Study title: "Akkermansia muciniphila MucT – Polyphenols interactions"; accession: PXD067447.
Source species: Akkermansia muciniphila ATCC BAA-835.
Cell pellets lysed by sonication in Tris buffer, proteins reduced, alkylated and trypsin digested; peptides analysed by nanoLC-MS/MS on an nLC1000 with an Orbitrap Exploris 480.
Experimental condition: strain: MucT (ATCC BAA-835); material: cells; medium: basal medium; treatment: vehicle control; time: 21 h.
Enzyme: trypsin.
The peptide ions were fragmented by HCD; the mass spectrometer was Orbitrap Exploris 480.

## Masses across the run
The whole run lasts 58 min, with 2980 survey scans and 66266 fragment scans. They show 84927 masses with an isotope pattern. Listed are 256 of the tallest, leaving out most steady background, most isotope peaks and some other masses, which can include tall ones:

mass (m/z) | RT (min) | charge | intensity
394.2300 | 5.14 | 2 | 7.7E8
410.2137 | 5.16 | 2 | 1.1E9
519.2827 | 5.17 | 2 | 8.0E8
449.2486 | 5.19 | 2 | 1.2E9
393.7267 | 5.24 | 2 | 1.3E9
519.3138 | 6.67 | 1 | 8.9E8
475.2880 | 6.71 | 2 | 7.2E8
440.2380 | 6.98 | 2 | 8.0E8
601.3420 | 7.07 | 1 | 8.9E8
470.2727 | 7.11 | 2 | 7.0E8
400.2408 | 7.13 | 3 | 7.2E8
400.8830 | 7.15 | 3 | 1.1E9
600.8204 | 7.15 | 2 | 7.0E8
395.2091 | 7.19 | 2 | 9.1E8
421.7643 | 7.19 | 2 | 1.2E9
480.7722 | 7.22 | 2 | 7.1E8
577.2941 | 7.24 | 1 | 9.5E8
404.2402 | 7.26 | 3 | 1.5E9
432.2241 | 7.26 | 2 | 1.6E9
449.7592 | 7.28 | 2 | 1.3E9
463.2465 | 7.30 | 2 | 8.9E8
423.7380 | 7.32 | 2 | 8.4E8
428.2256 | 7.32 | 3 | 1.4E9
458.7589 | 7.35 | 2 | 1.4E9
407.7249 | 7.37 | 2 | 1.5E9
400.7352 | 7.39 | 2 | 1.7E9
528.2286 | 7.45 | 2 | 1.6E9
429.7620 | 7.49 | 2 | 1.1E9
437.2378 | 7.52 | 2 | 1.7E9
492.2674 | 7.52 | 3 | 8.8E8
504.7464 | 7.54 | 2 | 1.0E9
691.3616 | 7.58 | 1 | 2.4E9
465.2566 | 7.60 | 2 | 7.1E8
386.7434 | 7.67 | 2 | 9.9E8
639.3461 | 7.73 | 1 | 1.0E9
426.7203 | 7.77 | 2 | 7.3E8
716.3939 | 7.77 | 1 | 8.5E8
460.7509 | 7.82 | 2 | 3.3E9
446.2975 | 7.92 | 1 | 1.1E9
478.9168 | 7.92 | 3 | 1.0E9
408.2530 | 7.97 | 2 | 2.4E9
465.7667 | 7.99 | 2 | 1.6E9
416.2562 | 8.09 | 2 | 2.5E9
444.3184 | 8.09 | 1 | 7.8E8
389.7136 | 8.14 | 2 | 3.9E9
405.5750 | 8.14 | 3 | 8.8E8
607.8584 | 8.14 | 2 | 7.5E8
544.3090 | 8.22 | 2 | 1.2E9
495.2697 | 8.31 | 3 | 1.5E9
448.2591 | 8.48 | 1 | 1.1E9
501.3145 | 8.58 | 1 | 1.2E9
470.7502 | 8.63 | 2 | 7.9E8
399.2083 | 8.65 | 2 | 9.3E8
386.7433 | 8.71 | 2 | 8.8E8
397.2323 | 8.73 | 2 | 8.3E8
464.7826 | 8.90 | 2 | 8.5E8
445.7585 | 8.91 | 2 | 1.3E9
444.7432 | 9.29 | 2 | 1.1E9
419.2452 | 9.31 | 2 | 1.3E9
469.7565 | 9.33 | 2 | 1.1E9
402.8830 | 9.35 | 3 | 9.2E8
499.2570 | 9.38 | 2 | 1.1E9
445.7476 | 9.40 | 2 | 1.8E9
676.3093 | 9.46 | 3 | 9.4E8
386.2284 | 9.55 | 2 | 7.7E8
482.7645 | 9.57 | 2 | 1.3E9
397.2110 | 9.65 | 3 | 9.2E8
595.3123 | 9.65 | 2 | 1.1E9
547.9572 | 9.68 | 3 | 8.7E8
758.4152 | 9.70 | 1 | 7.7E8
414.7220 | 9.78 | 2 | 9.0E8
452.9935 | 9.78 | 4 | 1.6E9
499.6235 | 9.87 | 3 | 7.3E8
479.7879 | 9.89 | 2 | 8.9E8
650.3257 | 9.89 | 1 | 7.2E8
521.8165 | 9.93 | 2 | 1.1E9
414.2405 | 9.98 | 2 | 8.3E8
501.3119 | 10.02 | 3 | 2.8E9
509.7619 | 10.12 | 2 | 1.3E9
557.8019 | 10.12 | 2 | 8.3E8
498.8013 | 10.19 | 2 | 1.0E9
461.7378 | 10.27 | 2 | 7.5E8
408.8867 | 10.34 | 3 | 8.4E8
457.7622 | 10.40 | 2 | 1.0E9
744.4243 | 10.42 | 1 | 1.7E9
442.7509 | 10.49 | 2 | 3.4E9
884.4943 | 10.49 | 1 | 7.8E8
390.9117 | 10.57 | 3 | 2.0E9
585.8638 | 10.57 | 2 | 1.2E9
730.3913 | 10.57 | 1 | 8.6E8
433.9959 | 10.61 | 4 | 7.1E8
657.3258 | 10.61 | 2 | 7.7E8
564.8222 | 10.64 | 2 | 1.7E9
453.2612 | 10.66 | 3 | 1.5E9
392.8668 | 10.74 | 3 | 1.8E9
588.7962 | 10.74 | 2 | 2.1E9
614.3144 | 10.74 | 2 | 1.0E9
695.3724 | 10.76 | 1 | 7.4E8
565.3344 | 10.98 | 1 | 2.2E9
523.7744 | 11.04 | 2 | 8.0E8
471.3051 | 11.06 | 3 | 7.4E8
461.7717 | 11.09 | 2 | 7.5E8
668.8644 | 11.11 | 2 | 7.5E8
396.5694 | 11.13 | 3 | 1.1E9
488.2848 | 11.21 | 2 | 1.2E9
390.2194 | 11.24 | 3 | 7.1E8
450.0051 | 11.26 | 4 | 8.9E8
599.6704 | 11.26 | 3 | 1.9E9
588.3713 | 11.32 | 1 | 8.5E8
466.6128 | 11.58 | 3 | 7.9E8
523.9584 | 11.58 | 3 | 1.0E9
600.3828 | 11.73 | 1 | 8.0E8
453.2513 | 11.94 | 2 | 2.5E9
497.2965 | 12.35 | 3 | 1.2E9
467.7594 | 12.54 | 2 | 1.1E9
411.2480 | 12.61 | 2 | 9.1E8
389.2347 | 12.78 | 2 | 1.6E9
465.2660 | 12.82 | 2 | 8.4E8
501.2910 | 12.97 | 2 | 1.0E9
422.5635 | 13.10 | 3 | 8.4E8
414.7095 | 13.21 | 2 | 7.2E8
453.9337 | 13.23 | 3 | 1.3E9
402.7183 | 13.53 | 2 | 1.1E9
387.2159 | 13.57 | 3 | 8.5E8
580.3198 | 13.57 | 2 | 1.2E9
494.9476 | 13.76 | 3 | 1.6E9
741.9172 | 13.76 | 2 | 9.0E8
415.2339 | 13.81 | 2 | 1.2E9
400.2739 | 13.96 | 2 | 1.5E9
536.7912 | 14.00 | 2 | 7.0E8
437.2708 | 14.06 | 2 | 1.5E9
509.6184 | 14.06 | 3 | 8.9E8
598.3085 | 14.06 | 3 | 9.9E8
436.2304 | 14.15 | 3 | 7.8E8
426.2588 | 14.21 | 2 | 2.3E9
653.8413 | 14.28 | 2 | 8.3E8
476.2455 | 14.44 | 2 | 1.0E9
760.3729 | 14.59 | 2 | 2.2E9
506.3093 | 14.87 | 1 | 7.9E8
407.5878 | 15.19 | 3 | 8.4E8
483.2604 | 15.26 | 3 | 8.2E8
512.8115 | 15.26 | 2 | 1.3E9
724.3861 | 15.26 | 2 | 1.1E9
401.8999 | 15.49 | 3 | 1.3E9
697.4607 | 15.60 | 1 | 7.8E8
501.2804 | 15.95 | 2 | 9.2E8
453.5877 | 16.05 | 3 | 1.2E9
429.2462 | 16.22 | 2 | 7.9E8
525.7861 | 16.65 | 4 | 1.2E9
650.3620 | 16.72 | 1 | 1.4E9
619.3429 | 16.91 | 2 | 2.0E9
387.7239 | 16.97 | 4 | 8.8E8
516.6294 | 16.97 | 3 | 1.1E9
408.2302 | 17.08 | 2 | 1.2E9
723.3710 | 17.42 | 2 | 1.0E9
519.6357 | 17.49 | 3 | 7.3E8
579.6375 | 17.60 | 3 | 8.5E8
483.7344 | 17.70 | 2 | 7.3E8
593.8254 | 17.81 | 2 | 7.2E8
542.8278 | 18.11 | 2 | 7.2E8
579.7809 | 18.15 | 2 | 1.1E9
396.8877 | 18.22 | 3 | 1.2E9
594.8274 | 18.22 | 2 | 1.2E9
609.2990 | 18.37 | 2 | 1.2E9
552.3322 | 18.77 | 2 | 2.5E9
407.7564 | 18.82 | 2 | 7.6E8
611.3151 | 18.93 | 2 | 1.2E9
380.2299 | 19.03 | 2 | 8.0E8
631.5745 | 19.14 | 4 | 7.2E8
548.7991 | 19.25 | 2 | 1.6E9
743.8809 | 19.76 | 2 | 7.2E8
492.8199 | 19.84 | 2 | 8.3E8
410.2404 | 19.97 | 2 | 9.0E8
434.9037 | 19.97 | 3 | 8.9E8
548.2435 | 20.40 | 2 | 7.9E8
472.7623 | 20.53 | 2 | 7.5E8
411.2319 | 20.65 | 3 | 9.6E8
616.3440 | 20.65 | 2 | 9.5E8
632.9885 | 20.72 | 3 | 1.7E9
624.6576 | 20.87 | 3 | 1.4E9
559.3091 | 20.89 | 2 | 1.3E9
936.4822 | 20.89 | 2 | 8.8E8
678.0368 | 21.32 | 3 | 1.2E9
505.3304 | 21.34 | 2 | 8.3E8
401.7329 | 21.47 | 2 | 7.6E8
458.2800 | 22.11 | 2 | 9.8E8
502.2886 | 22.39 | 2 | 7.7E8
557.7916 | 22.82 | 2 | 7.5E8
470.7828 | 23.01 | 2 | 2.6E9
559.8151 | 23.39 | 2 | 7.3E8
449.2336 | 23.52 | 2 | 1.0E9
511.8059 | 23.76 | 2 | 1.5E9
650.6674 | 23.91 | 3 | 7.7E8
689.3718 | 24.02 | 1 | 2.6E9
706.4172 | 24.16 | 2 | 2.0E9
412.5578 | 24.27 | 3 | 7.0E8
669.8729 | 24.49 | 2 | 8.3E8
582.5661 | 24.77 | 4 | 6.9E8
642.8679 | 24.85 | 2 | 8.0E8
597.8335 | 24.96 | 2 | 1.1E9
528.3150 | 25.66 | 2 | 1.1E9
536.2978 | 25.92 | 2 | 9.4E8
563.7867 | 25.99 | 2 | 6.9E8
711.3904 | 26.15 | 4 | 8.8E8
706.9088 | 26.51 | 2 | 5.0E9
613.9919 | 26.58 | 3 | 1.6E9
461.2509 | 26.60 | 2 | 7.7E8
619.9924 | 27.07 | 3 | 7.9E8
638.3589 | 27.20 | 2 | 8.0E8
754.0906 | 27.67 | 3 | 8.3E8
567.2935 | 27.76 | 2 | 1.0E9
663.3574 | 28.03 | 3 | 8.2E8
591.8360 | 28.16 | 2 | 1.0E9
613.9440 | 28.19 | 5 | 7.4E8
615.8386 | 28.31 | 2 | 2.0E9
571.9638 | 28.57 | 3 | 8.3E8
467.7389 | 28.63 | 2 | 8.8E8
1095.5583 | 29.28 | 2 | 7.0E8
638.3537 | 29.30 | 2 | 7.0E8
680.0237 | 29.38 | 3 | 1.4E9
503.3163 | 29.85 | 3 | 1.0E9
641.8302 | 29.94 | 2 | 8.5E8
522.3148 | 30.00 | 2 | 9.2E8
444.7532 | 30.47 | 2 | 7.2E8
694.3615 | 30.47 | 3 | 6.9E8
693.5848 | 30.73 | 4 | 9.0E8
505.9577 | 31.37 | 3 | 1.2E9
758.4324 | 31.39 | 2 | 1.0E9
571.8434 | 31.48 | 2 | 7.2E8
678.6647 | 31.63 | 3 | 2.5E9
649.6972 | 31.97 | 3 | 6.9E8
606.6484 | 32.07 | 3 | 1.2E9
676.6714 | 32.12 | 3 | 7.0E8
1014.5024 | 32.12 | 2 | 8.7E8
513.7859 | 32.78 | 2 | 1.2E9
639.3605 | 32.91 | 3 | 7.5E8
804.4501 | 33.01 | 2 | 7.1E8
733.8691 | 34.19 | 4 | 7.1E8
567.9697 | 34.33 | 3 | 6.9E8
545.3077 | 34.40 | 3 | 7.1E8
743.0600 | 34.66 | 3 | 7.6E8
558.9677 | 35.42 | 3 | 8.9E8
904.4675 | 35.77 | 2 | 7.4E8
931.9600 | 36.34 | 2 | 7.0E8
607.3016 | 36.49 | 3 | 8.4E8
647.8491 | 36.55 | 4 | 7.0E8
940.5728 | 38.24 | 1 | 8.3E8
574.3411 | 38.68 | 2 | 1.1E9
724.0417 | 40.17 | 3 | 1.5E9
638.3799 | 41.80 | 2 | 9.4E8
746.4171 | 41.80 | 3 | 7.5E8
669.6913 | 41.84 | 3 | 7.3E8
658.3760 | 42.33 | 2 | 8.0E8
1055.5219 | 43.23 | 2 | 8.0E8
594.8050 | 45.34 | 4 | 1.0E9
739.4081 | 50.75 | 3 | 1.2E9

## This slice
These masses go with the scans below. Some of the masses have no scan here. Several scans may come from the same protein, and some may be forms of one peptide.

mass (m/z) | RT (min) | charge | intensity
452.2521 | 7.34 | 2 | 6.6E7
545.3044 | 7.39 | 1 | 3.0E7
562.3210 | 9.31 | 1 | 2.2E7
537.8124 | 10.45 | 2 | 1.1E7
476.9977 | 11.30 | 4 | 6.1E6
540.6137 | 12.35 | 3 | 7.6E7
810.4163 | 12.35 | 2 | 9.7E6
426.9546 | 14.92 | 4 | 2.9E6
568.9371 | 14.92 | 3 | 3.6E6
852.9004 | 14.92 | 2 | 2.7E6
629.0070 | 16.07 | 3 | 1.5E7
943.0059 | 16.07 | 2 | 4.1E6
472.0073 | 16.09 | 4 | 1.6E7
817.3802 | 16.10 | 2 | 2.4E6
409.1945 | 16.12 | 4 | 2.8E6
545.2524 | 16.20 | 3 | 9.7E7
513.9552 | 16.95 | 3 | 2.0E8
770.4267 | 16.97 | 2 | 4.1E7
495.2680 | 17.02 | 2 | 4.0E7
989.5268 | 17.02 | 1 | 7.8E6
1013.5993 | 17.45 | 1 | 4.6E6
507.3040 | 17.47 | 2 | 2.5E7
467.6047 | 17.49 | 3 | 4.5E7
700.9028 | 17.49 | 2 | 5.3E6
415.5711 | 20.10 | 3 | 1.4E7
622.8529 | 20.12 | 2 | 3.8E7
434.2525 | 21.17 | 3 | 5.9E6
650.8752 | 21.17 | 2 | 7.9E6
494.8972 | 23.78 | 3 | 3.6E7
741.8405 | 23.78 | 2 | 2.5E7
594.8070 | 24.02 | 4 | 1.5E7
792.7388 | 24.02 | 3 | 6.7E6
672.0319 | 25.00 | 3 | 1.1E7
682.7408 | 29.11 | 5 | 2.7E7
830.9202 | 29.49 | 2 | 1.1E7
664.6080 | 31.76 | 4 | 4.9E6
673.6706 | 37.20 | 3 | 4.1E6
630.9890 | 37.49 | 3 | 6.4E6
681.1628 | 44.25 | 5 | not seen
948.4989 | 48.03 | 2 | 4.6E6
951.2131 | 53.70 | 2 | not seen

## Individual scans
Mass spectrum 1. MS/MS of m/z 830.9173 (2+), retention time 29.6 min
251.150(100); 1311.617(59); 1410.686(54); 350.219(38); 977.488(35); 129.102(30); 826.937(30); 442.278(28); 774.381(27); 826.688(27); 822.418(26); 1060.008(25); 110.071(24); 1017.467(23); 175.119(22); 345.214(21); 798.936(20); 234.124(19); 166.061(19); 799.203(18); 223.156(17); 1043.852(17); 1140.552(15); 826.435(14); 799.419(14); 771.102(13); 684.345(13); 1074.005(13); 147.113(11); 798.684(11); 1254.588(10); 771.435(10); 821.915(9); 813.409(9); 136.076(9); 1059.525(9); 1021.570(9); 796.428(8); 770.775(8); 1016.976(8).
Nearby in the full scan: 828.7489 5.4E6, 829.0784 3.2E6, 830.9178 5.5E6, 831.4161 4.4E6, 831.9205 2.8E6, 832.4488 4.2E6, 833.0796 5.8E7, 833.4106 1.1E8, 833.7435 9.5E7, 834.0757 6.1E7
Annotation: {"175.119": "y1", "442.278": "y4", "977.488": "y9", "1140.552": "y10", "1254.588": "y11", "1311.617": "y12", "1410.686": "y13", "774.381": "y14++", "251.150": "b2", "350.219": "b3", "684.345": "b6", "813.409": "b7-H2O", "223.156": "a2", "821.915": "prec-H2O++", "110.071": "H immonium", "136.076": "Y immonium"}
Call: LHVGNYFGAMEPAVR
Reliability: 0.99

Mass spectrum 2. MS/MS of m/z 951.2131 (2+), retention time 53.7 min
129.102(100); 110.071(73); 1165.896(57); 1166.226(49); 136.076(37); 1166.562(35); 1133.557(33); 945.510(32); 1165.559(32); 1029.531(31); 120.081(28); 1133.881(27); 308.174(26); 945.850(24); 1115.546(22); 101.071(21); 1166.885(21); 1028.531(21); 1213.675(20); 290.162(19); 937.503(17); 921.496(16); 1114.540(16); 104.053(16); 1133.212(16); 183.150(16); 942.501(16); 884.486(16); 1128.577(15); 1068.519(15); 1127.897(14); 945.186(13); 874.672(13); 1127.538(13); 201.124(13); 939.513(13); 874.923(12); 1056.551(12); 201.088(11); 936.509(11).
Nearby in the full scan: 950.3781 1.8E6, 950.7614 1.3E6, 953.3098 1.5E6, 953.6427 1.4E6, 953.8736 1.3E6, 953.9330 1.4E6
Annotation: no ion series assigned
Call: no reliable match

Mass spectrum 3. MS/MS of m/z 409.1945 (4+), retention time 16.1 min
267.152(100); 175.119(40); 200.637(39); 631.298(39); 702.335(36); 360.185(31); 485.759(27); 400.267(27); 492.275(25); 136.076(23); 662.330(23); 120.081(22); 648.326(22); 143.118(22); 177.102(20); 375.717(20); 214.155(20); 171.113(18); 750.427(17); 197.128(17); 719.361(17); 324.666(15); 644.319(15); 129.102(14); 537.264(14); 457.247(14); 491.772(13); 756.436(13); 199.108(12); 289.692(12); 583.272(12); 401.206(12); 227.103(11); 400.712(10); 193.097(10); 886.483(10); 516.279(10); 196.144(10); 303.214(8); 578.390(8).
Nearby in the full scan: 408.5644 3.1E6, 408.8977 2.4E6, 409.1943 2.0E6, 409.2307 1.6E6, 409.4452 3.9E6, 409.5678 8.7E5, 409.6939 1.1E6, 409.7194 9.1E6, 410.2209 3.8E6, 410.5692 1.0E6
Annotation: {"175.119": "y1", "303.214": "y2", "289.692": "y4++", "750.427": "y6", "375.717": "y6++", "457.247": "y7++", "485.759": "y8++", "537.264": "y9++", "177.102": "a2", "120.081": "F immonium", "136.076": "Y immonium"}
Call: GFQNGGCGYGDFKKR
Reliability: 0.99

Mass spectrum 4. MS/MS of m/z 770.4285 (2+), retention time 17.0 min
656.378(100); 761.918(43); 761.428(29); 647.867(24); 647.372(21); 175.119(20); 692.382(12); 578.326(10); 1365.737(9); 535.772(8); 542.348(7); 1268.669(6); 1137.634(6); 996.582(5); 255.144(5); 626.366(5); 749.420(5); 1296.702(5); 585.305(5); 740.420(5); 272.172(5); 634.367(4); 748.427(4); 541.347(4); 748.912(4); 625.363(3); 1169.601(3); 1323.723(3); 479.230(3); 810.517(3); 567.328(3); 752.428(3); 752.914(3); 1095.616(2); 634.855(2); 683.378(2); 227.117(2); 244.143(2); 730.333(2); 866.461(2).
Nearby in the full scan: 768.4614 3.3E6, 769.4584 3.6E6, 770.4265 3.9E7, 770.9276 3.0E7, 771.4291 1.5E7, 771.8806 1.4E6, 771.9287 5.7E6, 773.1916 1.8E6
Annotation: {"175.119": "y1", "272.172": "y2", "810.517": "y7", "996.582": "y9", "567.328": "y10++", "1296.702": "y11", "244.143": "b2", "730.333": "b6", "479.230": "b8++", "535.772": "b9++", "1169.601": "b10", "585.305": "b10++", "1268.669": "b11", "1365.737": "b12", "255.144": "y2-NH3", "227.117": "b2-NH3", "761.428": "prec-H2O++", "761.918": "prec-NH3++"}
Call: SRYHGEQVLVVPR
Reliability: 0.99

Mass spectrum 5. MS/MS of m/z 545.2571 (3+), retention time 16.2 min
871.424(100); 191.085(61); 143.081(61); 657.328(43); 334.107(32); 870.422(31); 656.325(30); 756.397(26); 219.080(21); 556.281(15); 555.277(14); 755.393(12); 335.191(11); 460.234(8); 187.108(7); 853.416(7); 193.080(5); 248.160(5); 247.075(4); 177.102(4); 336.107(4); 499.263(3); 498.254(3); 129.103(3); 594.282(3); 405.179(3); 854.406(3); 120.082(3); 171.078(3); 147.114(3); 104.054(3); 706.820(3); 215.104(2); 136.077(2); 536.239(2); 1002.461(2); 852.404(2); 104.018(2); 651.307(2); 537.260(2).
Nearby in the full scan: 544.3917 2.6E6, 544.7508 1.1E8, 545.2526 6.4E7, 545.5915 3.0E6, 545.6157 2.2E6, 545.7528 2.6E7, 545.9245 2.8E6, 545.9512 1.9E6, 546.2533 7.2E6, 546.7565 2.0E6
Annotation: {"537.260": "y9++", "594.282": "y11++", "651.307": "y12++", "706.820": "y13-NH3++", "177.102": "a2", "120.082": "F immonium", "136.077": "Y immonium"}
Call: GFQNGGCGYGDFKKR
Reliability: 0.60
Another precursor seems to contribute: SMDVTGYSTK (2+), giving y1 147.114, b2 219.080, y2 248.160, b3 334.107, y3 335.191, y4 498.254, y5 555.277, y6 656.325, y7 755.393, y8 870.422

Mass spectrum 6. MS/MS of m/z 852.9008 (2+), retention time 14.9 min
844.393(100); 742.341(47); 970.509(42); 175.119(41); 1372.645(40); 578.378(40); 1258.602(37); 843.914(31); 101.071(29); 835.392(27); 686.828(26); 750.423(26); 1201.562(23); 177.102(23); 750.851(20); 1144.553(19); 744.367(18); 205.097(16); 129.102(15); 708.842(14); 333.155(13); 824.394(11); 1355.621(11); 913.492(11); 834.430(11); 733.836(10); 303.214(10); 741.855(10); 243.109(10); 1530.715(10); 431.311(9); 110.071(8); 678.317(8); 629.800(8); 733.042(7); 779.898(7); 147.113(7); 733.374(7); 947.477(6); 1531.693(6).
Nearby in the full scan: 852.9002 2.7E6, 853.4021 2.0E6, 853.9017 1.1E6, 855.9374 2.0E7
Compared with scan 3, this peptide measures about 71.04 Da heavier. Shared peaks include scan 3's y1, y2 and y6.
Annotation: {"175.119": "y1", "303.214": "y2", "431.311": "y3", "578.378": "y4", "750.423": "y6", "913.492": "y7", "970.509": "y8", "1144.553": "y9", "1201.562": "y10", "1258.602": "y11", "629.800": "y11++", "1372.645": "y12", "686.828": "y12++", "750.851": "y13++", "824.394": "y14++", "205.097": "b2", "333.155": "b3", "1355.621": "y12-NH3", "678.317": "y12-NH3++", "741.855": "y13-H2O++", "742.341": "y13-NH3++", "177.102": "a2", "844.393": "prec-NH3++", "243.109": "int QN", "101.071": "Q immonium"}
Call: GFQNGGC[Propionamide]GYGDFKKR
Reliability: 0.90

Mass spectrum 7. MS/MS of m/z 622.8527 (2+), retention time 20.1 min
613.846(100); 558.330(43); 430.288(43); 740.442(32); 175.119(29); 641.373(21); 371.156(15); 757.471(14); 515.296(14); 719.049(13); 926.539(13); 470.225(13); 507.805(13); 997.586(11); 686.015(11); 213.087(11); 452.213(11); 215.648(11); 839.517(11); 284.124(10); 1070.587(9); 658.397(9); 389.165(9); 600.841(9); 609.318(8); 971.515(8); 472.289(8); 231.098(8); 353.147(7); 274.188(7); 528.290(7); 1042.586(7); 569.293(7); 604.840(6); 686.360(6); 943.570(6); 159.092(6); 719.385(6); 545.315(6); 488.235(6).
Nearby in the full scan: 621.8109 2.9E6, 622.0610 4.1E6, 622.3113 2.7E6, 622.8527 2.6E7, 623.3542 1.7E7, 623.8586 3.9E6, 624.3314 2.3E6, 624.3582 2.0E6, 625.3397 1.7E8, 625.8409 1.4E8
Annotation: {"175.119": "y1", "274.188": "y2", "430.288": "y3", "545.315": "y4", "658.397": "y5", "757.471": "y6", "943.570": "y8", "472.289": "y8++", "507.805": "y9++", "558.330": "y10++", "231.098": "b2", "389.165": "b4", "488.235": "b5", "971.515": "b9", "1070.587": "b10", "528.290": "y4-NH3", "641.373": "y5-NH3", "740.442": "y6-NH3", "839.517": "y7-NH3", "926.539": "y8-NH3", "997.586": "y9-NH3", "213.087": "b2-H2O", "284.124": "b3-H2O", "371.156": "b4-H2O", "470.225": "b5-H2O", "569.293": "b6-H2O", "1042.586": "a10", "613.846": "prec-H2O++"}
Call: ETASVVLDRVR
Reliability: 0.99

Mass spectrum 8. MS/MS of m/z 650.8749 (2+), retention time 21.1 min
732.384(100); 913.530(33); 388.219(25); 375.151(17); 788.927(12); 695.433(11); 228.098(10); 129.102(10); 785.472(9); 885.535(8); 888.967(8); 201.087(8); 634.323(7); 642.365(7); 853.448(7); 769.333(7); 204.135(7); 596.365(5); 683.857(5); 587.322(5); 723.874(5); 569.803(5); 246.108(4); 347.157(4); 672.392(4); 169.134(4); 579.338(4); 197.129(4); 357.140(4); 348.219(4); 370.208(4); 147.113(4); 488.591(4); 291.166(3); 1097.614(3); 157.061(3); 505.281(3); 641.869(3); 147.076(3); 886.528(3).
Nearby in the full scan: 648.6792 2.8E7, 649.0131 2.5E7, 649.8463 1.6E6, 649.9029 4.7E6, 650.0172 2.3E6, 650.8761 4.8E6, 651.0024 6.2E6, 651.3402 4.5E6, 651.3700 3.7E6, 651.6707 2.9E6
Annotation: {"147.113": "y1", "204.135": "y2", "291.166": "y3", "388.219": "y4", "672.392": "b6", "785.472": "b7", "913.530": "b8", "1097.614": "b10", "129.102": "y1-H2O", "370.208": "y4-H2O", "885.535": "a8", "641.869": "prec-H2O++", "642.365": "prec-NH3++"}
Call: MRIITGLQPSGK
Reliability: 0.99
Another precursor seems to contribute: SSAEIPVEEAQDVPARPR (3+), giving b3 246.108, b4 375.151, y5 596.365, y6 695.433

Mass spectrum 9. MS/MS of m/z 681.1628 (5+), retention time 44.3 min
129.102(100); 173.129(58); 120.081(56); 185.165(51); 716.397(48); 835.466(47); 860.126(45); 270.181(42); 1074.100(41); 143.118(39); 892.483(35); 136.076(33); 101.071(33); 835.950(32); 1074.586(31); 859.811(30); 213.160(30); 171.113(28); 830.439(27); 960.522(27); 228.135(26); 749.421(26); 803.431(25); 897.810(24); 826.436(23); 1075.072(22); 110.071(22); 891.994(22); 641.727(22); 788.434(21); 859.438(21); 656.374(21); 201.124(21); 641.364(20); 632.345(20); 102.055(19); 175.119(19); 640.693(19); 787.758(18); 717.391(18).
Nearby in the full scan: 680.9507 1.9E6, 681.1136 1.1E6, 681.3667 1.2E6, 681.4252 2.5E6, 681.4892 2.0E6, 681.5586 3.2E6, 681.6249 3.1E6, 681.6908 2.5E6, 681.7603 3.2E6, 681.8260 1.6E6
Annotation: {"175.119": "y1", "632.345": "y10++", "835.466": "y14++", "891.994": "y15++", "960.522": "y16++", "640.693": "y16+++", "1074.100": "y19++", "716.397": "y19+++", "749.421": "y20+++", "787.758": "y21+++", "897.810": "y24+++", "213.160": "b2", "270.181": "b3", "826.436": "b8", "185.165": "a2", "143.118": "int LG-CO", "171.113": "int LG", "228.135": "int IN", "102.055": "E immonium", "110.071": "H immonium", "120.081": "F immonium"}
Call: VLGVINDDTNDVGAVHLGIVHLFELDTDRVR
Reliability: 0.90

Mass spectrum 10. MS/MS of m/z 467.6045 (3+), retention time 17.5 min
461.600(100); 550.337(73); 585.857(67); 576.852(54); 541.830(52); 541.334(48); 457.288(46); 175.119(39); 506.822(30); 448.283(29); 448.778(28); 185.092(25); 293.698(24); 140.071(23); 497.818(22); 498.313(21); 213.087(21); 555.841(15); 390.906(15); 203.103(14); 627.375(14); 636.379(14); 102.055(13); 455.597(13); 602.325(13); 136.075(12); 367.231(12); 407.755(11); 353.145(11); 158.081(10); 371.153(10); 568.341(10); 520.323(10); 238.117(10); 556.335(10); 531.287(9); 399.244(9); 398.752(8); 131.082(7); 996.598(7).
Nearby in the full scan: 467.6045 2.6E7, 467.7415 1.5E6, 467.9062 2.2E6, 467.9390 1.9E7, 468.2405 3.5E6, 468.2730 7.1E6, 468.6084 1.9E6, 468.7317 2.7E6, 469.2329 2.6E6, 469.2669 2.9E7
Compared with scan 7, this peptide measures about 156.10 Da heavier. The peaks in common include scan 7's y1. Shifted by that mass, divided by the ion's charge: that scan's y8++ to 550.337 (y9++ here), y9++ to 585.857 (y10++ here), y10++ to 636.379 (y11++ here).
Annotation: {"175.119": "y1", "293.698": "y4++", "407.755": "y6++", "457.288": "y7++", "506.822": "y8++", "550.337": "y9++", "367.231": "y9+++", "585.857": "y10++", "390.906": "y10+++", "636.379": "y11++", "398.752": "y6-H2O++", "399.244": "y6-NH3++", "448.283": "y7-H2O++", "448.778": "y7-NH3++", "497.818": "y8-H2O++", "498.313": "y8-NH3++", "541.334": "y9-H2O++", "541.830": "y9-NH3++", "576.852": "y10-H2O++", "627.375": "y11-H2O++", "213.087": "b2-H2O", "371.153": "b4-H2O", "102.055": "a1", "203.103": "a2", "461.600": "prec-H2O+++"}
Call: ETASVVLDRVRR
Reliability: 0.99

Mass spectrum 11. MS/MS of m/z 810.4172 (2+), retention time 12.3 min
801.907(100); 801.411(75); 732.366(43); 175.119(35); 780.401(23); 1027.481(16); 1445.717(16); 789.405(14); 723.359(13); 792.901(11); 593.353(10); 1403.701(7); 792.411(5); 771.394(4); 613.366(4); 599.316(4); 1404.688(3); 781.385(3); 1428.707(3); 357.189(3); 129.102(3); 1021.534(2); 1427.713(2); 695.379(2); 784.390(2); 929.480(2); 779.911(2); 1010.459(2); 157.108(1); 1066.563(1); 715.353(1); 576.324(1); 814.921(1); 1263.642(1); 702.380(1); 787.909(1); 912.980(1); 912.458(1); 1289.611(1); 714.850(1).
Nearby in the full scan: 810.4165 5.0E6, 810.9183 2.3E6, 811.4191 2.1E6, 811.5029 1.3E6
Annotation: {"175.119": "y1", "593.353": "y4", "1263.642": "y10", "732.366": "y12++", "357.189": "b3", "599.316": "b5", "784.390": "b7", "912.458": "b8", "1027.481": "b9", "1289.611": "b11", "1445.717": "b12", "723.359": "b12++", "157.108": "y1-H2O", "576.324": "y4-NH3", "1010.459": "b9-NH3", "1427.713": "b12-H2O", "714.850": "b12-NH3++", "801.411": "prec-H2O++", "801.907": "prec-NH3++", "715.353": "b12-NH3++ isotope", "1428.707": "b12-H2O isotope"}
Call: RAELEANQDYVRR
Reliability: 0.99

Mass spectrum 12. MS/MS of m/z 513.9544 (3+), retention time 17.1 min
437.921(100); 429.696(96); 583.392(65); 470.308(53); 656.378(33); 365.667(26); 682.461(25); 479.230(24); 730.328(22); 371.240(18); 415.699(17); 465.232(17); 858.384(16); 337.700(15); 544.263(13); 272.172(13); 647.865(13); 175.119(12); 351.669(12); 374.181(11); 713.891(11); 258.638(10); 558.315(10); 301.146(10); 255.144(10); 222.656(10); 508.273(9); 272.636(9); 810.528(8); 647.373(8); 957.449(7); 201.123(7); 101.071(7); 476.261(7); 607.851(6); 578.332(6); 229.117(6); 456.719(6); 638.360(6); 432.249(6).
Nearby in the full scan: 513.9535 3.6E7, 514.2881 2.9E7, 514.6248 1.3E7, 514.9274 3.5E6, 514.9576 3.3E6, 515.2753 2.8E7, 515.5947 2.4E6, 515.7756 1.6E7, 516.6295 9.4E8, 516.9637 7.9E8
The same neutral mass as scan 4, at another charge and at about the same time. The peaks in common include scan 4's b6, b8++, y1 and y2.
Annotation: {"175.119": "y1", "272.172": "y2", "371.240": "y3", "470.308": "y4", "583.392": "y5", "682.461": "y6", "544.263": "b4", "272.636": "b4++", "301.146": "b5++", "730.328": "b6", "365.667": "b6++", "858.384": "b7", "429.696": "b7++", "957.449": "b8", "479.230": "b8++", "255.144": "y2-NH3", "558.315": "y10-H2O++", "508.273": "prec-NH3+++", "101.071": "Q immonium"}
Call: SRYHGEQVLVVPR
Reliability: 0.99

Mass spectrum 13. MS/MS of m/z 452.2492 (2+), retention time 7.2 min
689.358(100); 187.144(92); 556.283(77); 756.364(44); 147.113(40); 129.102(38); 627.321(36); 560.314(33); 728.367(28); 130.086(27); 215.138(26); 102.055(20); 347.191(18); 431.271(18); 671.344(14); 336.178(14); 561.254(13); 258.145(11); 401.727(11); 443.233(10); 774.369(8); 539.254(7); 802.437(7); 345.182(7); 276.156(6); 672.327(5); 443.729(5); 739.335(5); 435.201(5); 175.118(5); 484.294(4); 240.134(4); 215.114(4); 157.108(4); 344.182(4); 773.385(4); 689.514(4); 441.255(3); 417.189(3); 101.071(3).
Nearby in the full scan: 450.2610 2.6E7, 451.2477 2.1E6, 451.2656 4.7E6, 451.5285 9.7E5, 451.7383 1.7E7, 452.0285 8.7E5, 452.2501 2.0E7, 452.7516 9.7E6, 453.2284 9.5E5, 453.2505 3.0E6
Annotation: {"147.113": "y1", "431.271": "y4", "560.314": "y5", "689.358": "y6", "345.182": "y6++", "802.437": "y7", "401.727": "y7++", "215.138": "b2", "344.182": "b3", "129.102": "y1-H2O", "130.086": "y1-NH3", "671.344": "y6-H2O", "672.327": "y6-NH3", "336.178": "y6-H2O++", "187.144": "a2", "102.055": "E immonium"}
Call: TLEEGARK
Reliability: 0.99

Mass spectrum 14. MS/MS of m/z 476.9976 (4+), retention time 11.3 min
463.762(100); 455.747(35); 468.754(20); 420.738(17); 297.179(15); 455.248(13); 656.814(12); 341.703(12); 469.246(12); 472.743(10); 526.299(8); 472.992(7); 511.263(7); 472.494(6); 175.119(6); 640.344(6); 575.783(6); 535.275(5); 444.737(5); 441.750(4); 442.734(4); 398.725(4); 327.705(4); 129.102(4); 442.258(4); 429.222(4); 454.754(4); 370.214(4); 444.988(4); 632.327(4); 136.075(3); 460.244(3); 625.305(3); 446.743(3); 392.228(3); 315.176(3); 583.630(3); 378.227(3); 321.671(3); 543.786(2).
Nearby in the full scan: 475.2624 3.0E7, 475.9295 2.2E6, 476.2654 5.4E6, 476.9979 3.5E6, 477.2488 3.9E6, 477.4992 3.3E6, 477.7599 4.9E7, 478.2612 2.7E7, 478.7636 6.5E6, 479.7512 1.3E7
Annotation: {"175.119": "y1", "297.179": "y4++", "511.263": "y8++", "575.783": "y9++", "632.327": "y10++", "444.737": "y14++++", "442.258": "b3", "321.671": "b5++", "442.734": "b7++", "535.275": "b9++", "656.814": "b11++", "625.305": "b5-NH3", "469.246": "b8-H2O++", "472.494": "prec-H2O++++", "472.743": "prec-NH3++++", "136.075": "Y immonium", "444.988": "y14++++ isotope", "472.992": "prec-NH3++++ isotope"}
Call: ERRAELEANQDYVRR
Reliability: 0.99

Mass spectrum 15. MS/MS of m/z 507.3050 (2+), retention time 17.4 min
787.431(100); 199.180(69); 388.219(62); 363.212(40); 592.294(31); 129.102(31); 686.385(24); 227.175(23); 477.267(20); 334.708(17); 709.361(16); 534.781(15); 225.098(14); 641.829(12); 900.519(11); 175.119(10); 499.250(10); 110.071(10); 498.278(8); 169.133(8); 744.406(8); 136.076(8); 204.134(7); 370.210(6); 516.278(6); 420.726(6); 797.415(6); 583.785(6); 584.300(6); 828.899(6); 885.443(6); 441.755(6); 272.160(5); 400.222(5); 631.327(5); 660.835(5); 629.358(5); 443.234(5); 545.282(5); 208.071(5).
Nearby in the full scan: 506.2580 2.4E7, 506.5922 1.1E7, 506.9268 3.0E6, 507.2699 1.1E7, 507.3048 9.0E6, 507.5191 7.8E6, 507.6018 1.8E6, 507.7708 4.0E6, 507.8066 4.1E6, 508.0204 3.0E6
Annotation: {"204.134": "y2", "388.219": "y4", "516.278": "y5", "629.358": "y6", "686.385": "y7", "787.431": "y8", "900.519": "y9", "227.175": "b2", "129.102": "y1-H2O", "370.210": "y4-H2O", "499.250": "y5-NH3", "441.755": "y9-H2O++", "199.180": "a2", "272.160": "int ITG", "400.222": "int TGLQ"}
Call: IITGLQPSGK
Reliability: 0.99

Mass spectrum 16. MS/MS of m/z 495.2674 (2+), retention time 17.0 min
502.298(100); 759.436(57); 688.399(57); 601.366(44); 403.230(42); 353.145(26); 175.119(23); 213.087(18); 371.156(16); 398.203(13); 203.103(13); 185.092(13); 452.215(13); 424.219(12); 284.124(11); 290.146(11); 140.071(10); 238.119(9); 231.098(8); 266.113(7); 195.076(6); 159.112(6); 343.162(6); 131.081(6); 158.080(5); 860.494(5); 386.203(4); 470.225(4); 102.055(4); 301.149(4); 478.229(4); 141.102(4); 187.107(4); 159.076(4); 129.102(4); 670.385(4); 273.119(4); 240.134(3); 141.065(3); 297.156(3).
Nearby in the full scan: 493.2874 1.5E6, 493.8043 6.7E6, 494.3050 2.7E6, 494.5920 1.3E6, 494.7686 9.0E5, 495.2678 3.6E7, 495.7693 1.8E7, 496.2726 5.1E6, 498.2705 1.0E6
Relative to scan 7, the neutral mass is about 255.17 Da lighter. Shared peaks include that scan's b2 and y1. Moved by the same mass: scan 7's y4 to 290.146 (y2 here), y5 to 403.230 (y3 here), y6 to 502.298 (y4 here), y8 to 688.399 (y6 here).
Annotation: {"175.119": "y1", "290.146": "y2", "403.230": "y3", "502.298": "y4", "601.366": "y5", "688.399": "y6", "759.436": "y7", "231.098": "b2", "273.119": "y2-NH3", "386.203": "y3-NH3", "670.385": "y6-H2O", "213.087": "b2-H2O", "284.124": "b3-H2O", "371.156": "b4-H2O", "470.225": "b5-H2O", "102.055": "a1", "203.103": "a2", "131.081": "int AS-CO", "141.065": "int AS-H2O", "159.076": "int AS", "159.112": "int SV-CO", "187.107": "int SV"}
Call: ETASVVLDR
Reliability: 0.99

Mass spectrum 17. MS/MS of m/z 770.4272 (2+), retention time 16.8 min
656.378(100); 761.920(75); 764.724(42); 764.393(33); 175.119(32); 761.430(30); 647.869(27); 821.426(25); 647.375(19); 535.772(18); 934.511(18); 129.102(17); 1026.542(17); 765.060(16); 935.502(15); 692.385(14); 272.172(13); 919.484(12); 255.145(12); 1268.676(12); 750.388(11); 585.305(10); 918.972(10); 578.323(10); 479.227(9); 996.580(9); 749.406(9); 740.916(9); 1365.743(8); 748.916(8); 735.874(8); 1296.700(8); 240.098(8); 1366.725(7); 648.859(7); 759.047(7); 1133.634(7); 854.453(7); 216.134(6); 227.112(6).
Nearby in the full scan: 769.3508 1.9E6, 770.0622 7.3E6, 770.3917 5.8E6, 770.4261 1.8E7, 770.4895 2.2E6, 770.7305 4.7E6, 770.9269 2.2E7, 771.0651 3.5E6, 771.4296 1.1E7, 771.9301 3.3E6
The same neutral mass as scan 12, in a different charge state and at about the same time. Recurring here: that scan's b8++, y1 and y2.
Annotation: {"175.119": "y1", "272.172": "y2", "996.580": "y9", "1133.634": "y10", "1296.700": "y11", "648.859": "y11++", "479.227": "b8++", "535.772": "b9++", "585.305": "b10++", "1268.676": "b11", "1365.743": "b12", "255.145": "y2-NH3", "227.112": "b2-NH3", "761.430": "prec-H2O++", "761.920": "prec-NH3++"}
Call: SRYHGEQVLVVPR
Reliability: 0.99

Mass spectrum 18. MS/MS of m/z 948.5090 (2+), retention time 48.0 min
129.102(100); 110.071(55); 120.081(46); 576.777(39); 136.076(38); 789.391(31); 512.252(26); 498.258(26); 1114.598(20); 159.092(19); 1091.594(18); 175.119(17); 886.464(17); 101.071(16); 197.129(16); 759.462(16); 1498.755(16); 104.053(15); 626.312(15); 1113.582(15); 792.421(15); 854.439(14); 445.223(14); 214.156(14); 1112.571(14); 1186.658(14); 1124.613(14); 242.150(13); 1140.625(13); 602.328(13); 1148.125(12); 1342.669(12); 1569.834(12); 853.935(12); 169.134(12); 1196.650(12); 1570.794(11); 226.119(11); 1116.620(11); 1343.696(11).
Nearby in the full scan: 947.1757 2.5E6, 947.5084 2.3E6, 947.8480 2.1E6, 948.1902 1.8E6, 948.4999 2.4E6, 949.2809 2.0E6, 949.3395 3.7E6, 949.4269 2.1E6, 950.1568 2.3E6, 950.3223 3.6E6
Annotation: no ion series assigned
Call: no peptide assigned

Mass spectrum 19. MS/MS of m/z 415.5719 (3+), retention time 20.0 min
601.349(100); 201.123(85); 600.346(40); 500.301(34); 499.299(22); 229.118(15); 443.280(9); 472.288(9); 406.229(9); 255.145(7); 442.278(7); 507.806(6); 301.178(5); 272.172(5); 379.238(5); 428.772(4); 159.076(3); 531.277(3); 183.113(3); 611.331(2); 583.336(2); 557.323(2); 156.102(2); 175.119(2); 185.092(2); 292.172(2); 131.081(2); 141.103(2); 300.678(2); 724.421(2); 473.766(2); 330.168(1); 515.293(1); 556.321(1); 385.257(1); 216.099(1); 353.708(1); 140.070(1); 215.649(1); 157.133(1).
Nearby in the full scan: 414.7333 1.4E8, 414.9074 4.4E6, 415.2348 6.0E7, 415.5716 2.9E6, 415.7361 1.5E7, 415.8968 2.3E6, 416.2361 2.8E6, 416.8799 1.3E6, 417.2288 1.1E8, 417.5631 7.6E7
Same neutral mass as scan 7, at another charge and at about the same time. Recurring here: scan 7's y1, y8++ and y9++.
Annotation: {"175.119": "y1", "215.649": "y3++", "379.238": "y6++", "428.772": "y7++", "472.288": "y8++", "507.806": "y9++", "499.299": "y9-NH3++"}
Call: ETASVVLDRVR
Reliability: 0.90
Another precursor seems to contribute: DITGGLPR (2+), giving b2 229.118, y2 272.172, b3 330.168, y3 385.257, y4 442.278, y6 600.346

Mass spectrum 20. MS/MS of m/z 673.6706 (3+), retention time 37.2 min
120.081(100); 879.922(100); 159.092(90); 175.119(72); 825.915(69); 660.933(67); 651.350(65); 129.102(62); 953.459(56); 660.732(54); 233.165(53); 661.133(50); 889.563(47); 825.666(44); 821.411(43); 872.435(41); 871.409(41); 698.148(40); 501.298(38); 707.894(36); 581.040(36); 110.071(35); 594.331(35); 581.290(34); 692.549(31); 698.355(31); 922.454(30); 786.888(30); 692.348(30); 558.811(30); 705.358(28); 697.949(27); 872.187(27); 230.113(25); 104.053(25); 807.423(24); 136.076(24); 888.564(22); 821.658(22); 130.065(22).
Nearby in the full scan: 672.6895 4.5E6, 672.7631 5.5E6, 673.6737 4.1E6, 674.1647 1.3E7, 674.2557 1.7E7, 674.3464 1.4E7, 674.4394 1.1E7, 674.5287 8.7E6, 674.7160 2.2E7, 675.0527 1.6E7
Annotation: {"175.119": "y1", "705.358": "y10++", "786.888": "y11++", "879.922": "y13++", "953.459": "y14++", "871.409": "y13-NH3++", "233.165": "a2", "120.081": "F immonium", "136.076": "Y immonium", "159.092": "W immonium"}
Call: LFDAYWEYFRPARER
Reliability: 0.90

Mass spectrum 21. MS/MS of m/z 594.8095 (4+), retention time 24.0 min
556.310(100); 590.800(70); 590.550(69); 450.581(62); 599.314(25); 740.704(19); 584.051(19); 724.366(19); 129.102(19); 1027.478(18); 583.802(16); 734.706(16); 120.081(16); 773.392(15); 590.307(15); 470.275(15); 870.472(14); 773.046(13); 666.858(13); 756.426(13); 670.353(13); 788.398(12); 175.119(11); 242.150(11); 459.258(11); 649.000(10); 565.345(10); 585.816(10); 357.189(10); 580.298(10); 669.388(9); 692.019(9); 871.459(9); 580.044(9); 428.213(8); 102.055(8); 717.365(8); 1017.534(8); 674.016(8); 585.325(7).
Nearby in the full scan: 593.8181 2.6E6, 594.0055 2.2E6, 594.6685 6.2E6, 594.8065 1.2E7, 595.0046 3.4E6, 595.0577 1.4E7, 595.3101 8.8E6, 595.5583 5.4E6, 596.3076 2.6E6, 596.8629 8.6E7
Compared with scan 11, the neutral mass is about 756.39 Da heavier. Shared peaks include that scan's b3, b5, b9 and y1.
Annotation: {"175.119": "y1", "450.581": "y11+++", "674.016": "y17+++", "740.704": "y19+++", "357.189": "b3", "470.275": "b4", "599.314": "b5", "670.353": "b6", "1027.478": "b9", "649.000": "b16+++", "692.019": "b17+++", "734.706": "b19+++", "585.325": "y10-NH3++", "666.858": "y11-NH3++", "724.366": "y12-NH3++", "788.398": "y13-NH3++", "590.307": "prec-H2O++++", "590.550": "prec-NH3++++", "428.213": "int LEAN", "102.055": "E immonium", "590.800": "prec-NH3++++ isotope"}
Call: RAELEANQDYVRRTLEEGAR
Reliability: 0.90
Another precursor seems to contribute: IQKNPALFNSLPPSQK (3+), giving b2 242.150, y4 459.258, y5 556.310, y7 756.426, y8 870.472, y9 1017.534

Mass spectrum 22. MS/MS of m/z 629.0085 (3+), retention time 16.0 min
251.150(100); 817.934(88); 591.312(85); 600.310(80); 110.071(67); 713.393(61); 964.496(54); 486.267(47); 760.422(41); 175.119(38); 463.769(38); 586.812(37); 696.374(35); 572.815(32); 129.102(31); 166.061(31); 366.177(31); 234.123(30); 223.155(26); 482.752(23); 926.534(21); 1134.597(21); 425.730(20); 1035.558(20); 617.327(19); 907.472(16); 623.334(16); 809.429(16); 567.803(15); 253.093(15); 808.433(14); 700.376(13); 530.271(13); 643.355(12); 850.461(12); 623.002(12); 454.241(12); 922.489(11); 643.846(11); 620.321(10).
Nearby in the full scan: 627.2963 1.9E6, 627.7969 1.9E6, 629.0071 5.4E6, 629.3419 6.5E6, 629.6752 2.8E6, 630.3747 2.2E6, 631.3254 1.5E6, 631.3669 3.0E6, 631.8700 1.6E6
Annotation: {"175.119": "y1", "486.267": "y4", "600.310": "y5", "713.393": "y6", "850.461": "y7", "425.730": "y7++", "907.472": "y8", "454.241": "y8++", "964.496": "y9", "482.752": "y9++", "1134.597": "y11", "567.803": "y11++", "696.374": "y14++", "760.422": "y15++", "817.934": "y16++", "591.312": "y17+++", "251.150": "b2", "366.177": "b3", "808.433": "b8", "1035.558": "b11", "586.812": "b12++", "643.355": "b13++", "700.376": "b14++", "809.429": "y16-NH3++", "620.321": "b6-H2O", "223.155": "a2", "623.002": "prec-H2O+++", "623.334": "prec-NH3+++", "253.093": "int HD", "110.071": "H immonium"}
Call: LHDKGSIGIGGHINPVDR
Reliability: 0.99

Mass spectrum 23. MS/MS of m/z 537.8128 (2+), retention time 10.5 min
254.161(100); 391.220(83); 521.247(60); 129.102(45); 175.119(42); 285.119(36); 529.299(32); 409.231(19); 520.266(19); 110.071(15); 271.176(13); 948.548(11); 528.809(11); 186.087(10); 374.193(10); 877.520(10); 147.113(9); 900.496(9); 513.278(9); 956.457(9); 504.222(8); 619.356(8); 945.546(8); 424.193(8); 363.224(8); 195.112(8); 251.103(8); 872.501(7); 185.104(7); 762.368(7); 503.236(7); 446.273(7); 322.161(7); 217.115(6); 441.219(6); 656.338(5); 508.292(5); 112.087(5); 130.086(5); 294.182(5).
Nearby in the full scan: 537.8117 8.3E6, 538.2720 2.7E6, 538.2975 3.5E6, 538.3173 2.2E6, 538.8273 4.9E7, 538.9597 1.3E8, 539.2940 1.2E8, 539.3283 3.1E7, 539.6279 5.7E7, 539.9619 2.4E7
Annotation: {"175.119": "y1", "619.356": "y5", "900.496": "b8", "271.176": "y2-NH3", "528.809": "prec-H2O++", "529.299": "prec-NH3++", "112.087": "R-NH3 immonium"}
Call: KGNRPSFIR
Reliability: 0.90

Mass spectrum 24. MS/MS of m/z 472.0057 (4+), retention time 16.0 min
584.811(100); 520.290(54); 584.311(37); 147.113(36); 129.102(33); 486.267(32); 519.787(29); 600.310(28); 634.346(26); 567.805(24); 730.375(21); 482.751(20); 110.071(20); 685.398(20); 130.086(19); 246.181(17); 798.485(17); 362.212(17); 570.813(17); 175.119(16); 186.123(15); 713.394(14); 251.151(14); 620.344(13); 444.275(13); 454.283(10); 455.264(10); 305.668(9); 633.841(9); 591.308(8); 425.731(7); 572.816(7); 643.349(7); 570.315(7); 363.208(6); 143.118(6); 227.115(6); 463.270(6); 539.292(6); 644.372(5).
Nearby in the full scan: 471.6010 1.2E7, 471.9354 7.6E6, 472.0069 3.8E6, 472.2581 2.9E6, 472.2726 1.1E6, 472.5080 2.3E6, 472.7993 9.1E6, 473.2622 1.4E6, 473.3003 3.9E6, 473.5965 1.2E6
The same neutral mass as scan 22, in a different charge state and at about the same time. Shared peaks include scan 22's y1, y4, y5, y6, y7++, y9++, y11++ and y17+++.
Annotation: {"175.119": "y1", "486.267": "y4", "600.310": "y5", "713.394": "y6", "425.731": "y7++", "482.751": "y9++", "539.292": "y10++", "567.805": "y11++", "591.308": "y17+++", "251.151": "b2", "643.349": "b13++", "634.346": "b13-H2O++", "110.071": "H immonium"}
Call: LHDKGSIGIGGHINPVDR
Reliability: 0.99

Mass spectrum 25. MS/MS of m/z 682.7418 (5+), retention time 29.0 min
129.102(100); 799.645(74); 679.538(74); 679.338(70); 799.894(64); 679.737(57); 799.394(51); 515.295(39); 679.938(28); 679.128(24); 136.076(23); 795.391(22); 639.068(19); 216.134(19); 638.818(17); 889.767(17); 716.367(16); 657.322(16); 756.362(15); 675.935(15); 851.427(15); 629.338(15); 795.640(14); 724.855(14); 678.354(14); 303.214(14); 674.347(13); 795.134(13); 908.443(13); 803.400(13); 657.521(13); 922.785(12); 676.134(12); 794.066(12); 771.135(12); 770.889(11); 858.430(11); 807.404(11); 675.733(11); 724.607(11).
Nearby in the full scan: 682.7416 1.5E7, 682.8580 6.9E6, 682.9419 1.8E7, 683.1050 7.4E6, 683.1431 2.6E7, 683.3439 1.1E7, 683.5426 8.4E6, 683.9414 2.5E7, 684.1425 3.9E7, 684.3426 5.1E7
Annotation: no ion series assigned
Call: unknown

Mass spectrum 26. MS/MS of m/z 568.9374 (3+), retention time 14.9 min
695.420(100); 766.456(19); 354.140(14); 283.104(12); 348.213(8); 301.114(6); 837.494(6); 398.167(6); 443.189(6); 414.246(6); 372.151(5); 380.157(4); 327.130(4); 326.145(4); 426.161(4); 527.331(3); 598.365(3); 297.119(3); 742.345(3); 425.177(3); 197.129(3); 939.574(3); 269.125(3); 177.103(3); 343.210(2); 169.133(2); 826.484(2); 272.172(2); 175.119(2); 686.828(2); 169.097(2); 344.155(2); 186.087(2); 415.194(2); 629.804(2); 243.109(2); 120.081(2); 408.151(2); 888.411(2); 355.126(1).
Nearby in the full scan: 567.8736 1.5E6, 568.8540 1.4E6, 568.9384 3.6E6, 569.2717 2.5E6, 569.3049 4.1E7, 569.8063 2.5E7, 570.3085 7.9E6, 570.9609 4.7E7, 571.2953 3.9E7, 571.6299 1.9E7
Annotation: {"175.119": "y1", "629.804": "y11++", "686.828": "y12++", "742.345": "y13-NH3++", "177.103": "a2", "120.081": "F immonium"}
Call: GFQNGGC[Propionamide]GYGDFKKR
Reliability: 0.35

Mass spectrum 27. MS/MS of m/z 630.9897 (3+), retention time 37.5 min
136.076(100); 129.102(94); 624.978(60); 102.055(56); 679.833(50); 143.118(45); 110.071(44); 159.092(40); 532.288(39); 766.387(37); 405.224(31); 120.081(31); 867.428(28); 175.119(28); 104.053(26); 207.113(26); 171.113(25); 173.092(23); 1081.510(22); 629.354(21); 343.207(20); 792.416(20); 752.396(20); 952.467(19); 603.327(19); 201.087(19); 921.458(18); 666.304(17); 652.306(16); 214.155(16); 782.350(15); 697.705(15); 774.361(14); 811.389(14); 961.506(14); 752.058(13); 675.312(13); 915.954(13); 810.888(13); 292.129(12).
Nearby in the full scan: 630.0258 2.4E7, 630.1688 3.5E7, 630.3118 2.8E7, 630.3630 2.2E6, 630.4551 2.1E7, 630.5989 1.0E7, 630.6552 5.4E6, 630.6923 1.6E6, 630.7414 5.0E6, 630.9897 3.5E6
Annotation: {"175.119": "y1", "343.207": "y3", "405.224": "y6++", "679.833": "y10++", "810.888": "y12++", "867.428": "y13++", "532.288": "b4", "603.327": "b5", "766.387": "b6", "952.467": "b7", "1081.510": "b8", "629.354": "y5-NH3", "792.416": "y6-NH3", "921.458": "y7-NH3", "624.978": "prec-NH3+++", "102.055": "E immonium", "120.081": "F immonium", "136.076": "Y immonium", "159.092": "W immonium", "811.389": "y12++ isotope"}
Call: RLFDAYWEYFRPAR selected as M+1
Reliability: 0.99

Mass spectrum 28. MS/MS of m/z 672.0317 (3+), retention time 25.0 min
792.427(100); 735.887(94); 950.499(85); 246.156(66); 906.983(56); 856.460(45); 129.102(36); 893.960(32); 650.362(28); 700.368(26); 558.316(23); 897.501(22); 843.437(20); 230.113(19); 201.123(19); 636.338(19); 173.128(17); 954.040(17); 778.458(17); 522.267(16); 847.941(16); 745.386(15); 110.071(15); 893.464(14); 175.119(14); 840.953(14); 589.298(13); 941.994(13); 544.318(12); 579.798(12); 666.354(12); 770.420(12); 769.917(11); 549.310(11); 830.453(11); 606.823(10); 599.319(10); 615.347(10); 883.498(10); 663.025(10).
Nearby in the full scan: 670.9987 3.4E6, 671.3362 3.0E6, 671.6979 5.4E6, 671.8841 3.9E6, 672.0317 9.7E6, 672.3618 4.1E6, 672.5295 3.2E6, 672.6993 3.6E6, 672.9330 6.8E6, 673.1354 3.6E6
Annotation: no ion series assigned
Call: none found

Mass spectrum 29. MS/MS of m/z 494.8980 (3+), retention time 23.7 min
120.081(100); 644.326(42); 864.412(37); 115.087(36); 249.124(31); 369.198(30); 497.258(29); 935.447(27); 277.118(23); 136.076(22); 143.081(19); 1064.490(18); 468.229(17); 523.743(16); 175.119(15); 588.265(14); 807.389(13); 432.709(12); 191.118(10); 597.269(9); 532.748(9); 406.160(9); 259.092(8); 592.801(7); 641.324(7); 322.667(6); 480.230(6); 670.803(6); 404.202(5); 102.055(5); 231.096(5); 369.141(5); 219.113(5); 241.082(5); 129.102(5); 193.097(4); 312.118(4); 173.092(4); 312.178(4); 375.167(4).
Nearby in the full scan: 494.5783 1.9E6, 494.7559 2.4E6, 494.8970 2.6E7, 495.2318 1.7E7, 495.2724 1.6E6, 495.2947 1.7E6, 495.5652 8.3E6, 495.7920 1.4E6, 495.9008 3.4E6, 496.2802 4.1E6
Annotation: {"175.119": "y1", "312.178": "y2", "369.198": "y3", "497.258": "y4", "644.326": "y5", "322.667": "y5++", "807.389": "y6", "404.202": "y6++", "864.412": "y7", "432.709": "y7++", "935.447": "y8", "468.229": "y8++", "1064.490": "y9", "532.748": "y9++", "597.269": "y10++", "670.803": "y11++", "143.081": "b2", "480.230": "y4-NH3", "523.743": "y9-H2O++", "588.265": "y10-H2O++", "115.087": "a2", "191.118": "int AF-CO", "219.113": "int AF", "231.096": "int EE-CO", "241.082": "int EE-H2O", "249.124": "int FE-CO", "259.092": "int EE", "277.118": "int FE", "406.160": "int FEE", "102.055": "E immonium", "120.081": "F immonium", "136.076": "Y immonium"}
Call: AAFEEAGYFQGHR
Reliability: 0.99

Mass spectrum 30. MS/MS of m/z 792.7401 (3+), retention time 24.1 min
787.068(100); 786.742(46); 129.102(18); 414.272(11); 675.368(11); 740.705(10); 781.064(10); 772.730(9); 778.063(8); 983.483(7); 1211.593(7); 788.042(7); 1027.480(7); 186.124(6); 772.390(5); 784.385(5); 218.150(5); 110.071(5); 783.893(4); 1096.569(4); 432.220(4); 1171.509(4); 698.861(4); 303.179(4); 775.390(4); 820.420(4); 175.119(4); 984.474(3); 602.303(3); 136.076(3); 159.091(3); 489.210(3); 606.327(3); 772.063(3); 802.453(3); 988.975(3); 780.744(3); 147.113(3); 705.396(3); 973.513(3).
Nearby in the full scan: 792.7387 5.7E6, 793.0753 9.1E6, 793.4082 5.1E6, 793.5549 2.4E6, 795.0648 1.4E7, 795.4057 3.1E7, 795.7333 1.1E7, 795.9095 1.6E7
Same neutral mass as scan 21, at another charge and at about the same time. The peaks in common include scan 21's b9, y1 and y19+++.
Annotation: {"175.119": "y1", "303.179": "y3", "432.220": "y4", "775.390": "y7", "675.368": "y11++", "740.705": "y19+++", "1027.480": "b9", "786.742": "prec-H2O+++", "787.068": "prec-NH3+++", "136.076": "Y immonium"}
Call: RAELEANQDYVRRTLEEGAR
Reliability: 0.90

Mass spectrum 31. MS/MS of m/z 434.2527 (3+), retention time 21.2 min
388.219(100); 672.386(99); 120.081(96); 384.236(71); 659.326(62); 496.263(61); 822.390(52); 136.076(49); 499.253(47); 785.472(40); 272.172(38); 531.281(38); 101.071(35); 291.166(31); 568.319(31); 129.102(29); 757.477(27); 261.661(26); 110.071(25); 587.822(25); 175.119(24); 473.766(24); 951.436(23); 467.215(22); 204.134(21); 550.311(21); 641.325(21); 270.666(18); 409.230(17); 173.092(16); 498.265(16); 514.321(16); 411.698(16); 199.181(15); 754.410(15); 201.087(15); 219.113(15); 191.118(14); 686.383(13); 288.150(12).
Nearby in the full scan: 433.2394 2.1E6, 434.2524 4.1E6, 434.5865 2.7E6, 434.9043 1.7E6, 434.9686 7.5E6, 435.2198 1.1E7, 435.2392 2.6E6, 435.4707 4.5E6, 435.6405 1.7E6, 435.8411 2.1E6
The same neutral mass as scan 8, in a different charge state and at about the same time. The peaks in common include scan 8's b6, b7, y2, y3 and y4.
Annotation: {"204.134": "y2", "291.166": "y3", "388.219": "y4", "686.383": "y7", "288.150": "b2", "514.321": "b4", "672.386": "b6", "785.472": "b7", "129.102": "y1-H2O", "498.265": "y5-H2O", "499.253": "y5-NH3", "384.236": "b7-H2O++", "757.477": "a7", "101.071": "Q immonium"}
Call: MRIITGLQPSGK
Reliability: 0.99
Another precursor seems to contribute: LRNPSFAEYYSHPR (4+), giving y1 175.119, y2 272.172, y3 409.230, y4 496.263, b5 568.319, y5 659.326, y6 822.390, y7 951.436

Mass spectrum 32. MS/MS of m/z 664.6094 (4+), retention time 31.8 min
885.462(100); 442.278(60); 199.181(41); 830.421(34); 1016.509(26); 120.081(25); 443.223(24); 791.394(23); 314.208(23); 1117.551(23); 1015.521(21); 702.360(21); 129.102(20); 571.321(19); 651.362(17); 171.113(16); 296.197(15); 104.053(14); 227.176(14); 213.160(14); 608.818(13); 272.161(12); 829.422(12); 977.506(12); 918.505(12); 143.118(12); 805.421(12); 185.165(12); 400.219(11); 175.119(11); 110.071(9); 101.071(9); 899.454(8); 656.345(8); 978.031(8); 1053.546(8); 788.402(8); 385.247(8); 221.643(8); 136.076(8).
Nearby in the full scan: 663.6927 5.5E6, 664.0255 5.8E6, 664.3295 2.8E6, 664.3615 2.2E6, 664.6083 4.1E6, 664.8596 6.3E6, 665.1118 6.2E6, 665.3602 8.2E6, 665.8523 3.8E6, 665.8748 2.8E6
Annotation: {"175.119": "y1", "442.278": "y4", "221.643": "y4++", "571.321": "y5", "702.360": "y6", "830.421": "y8", "1015.521": "y19++", "227.176": "b2", "385.247": "b4", "199.181": "a2", "143.118": "int GL-CO", "171.113": "int GL", "272.161": "int ITG", "400.219": "int TGLQ", "101.071": "Q immonium", "104.053": "M immonium", "110.071": "H immonium", "120.081": "F immonium", "136.076": "Y immonium"}
Call: IITGLQPSGKLHVGNYFGAMEPAVR
Reliability: 0.90

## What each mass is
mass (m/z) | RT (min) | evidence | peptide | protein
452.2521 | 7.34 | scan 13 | TLEEGARK | trpS
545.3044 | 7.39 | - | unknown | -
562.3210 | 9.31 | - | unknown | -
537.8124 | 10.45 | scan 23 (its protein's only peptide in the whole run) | KGNRPSFIR | dtd (rests on one peptide)
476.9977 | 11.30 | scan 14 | ERRAELEANQDYVRR | trpS
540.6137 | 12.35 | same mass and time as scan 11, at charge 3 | RAELEANQDYVRR | trpS
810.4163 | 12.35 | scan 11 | RAELEANQDYVRR | trpS
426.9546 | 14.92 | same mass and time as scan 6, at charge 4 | GFQNGGC[Propionamide]GYGDFKKR | trpS
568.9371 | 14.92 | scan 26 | GFQNGGC[Propionamide]GYGDFKKR (only a guess) | trpS, if the peptide is right
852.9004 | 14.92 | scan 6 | GFQNGGC[Propionamide]GYGDFKKR | trpS
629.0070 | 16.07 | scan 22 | LHDKGSIGIGGHINPVDR | Phosphoesterase (B2UP85)
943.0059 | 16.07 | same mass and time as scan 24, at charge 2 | LHDKGSIGIGGHINPVDR | Phosphoesterase (B2UP85)
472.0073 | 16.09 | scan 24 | LHDKGSIGIGGHINPVDR | Phosphoesterase (B2UP85)
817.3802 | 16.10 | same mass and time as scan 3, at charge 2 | GFQNGGCGYGDFKKR | trpS
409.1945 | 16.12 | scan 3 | GFQNGGCGYGDFKKR | trpS
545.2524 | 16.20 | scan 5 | GFQNGGCGYGDFKKR (uncertain) | trpS, if the peptide is right
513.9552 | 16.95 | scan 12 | SRYHGEQVLVVPR | Phosphoesterase (B2UP85)
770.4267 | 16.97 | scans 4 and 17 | SRYHGEQVLVVPR | Phosphoesterase (B2UP85)
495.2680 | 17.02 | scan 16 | ETASVVLDR | trpS
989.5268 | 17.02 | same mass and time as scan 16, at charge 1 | ETASVVLDR | trpS
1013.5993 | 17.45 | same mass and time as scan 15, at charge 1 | IITGLQPSGK | trpS
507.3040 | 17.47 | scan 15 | IITGLQPSGK | trpS
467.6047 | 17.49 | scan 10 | ETASVVLDRVRR | trpS
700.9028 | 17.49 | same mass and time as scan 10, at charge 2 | ETASVVLDRVRR | trpS
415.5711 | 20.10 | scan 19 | ETASVVLDRVR | trpS
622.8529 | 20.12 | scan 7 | ETASVVLDRVR | trpS
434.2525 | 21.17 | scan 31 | MRIITGLQPSGK | trpS
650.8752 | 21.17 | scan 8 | MRIITGLQPSGK | trpS
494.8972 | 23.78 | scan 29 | AAFEEAGYFQGHR | Phosphoesterase (B2UP85)
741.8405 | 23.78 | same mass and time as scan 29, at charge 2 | AAFEEAGYFQGHR | Phosphoesterase (B2UP85)
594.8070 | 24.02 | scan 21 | RAELEANQDYVRRTLEEGAR | trpS
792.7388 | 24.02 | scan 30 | RAELEANQDYVRRTLEEGAR | trpS
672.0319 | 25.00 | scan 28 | unknown | -
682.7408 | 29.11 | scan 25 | unknown | -
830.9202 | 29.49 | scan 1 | LHVGNYFGAMEPAVR | trpS
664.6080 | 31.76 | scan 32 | IITGLQPSGKLHVGNYFGAMEPAVR | trpS
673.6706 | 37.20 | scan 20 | LFDAYWEYFRPARER | trpS
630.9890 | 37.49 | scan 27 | RLFDAYWEYFRPAR selected as M+1 | trpS
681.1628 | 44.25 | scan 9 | VLGVINDDTNDVGAVHLGIVHLFELDTDRVR | Phosphoesterase (B2UP85)
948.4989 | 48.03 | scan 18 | unknown | -
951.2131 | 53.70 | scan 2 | unknown | -

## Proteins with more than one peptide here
- Scans 1, 3, 6, 7, 8, 10, 11, 13, 14, 15, 16, 19, 20, 21, 27, 30, 31 and 32: 14 peptides of Tryptophan--tRNA ligase (trpS, B2ULC6). These scans cover residues 1-27, 252-302 and 305-316 of its 321 residues. Scans 5 and 26 may belong here too.
- Scans 4, 9, 12, 17, 22, 24 and 29: 4 peptides of Phosphoesterase (Amuc_2046, B2UP85). These scans cover residues 2-27, 86-103 and 135-165 of its 206 residues.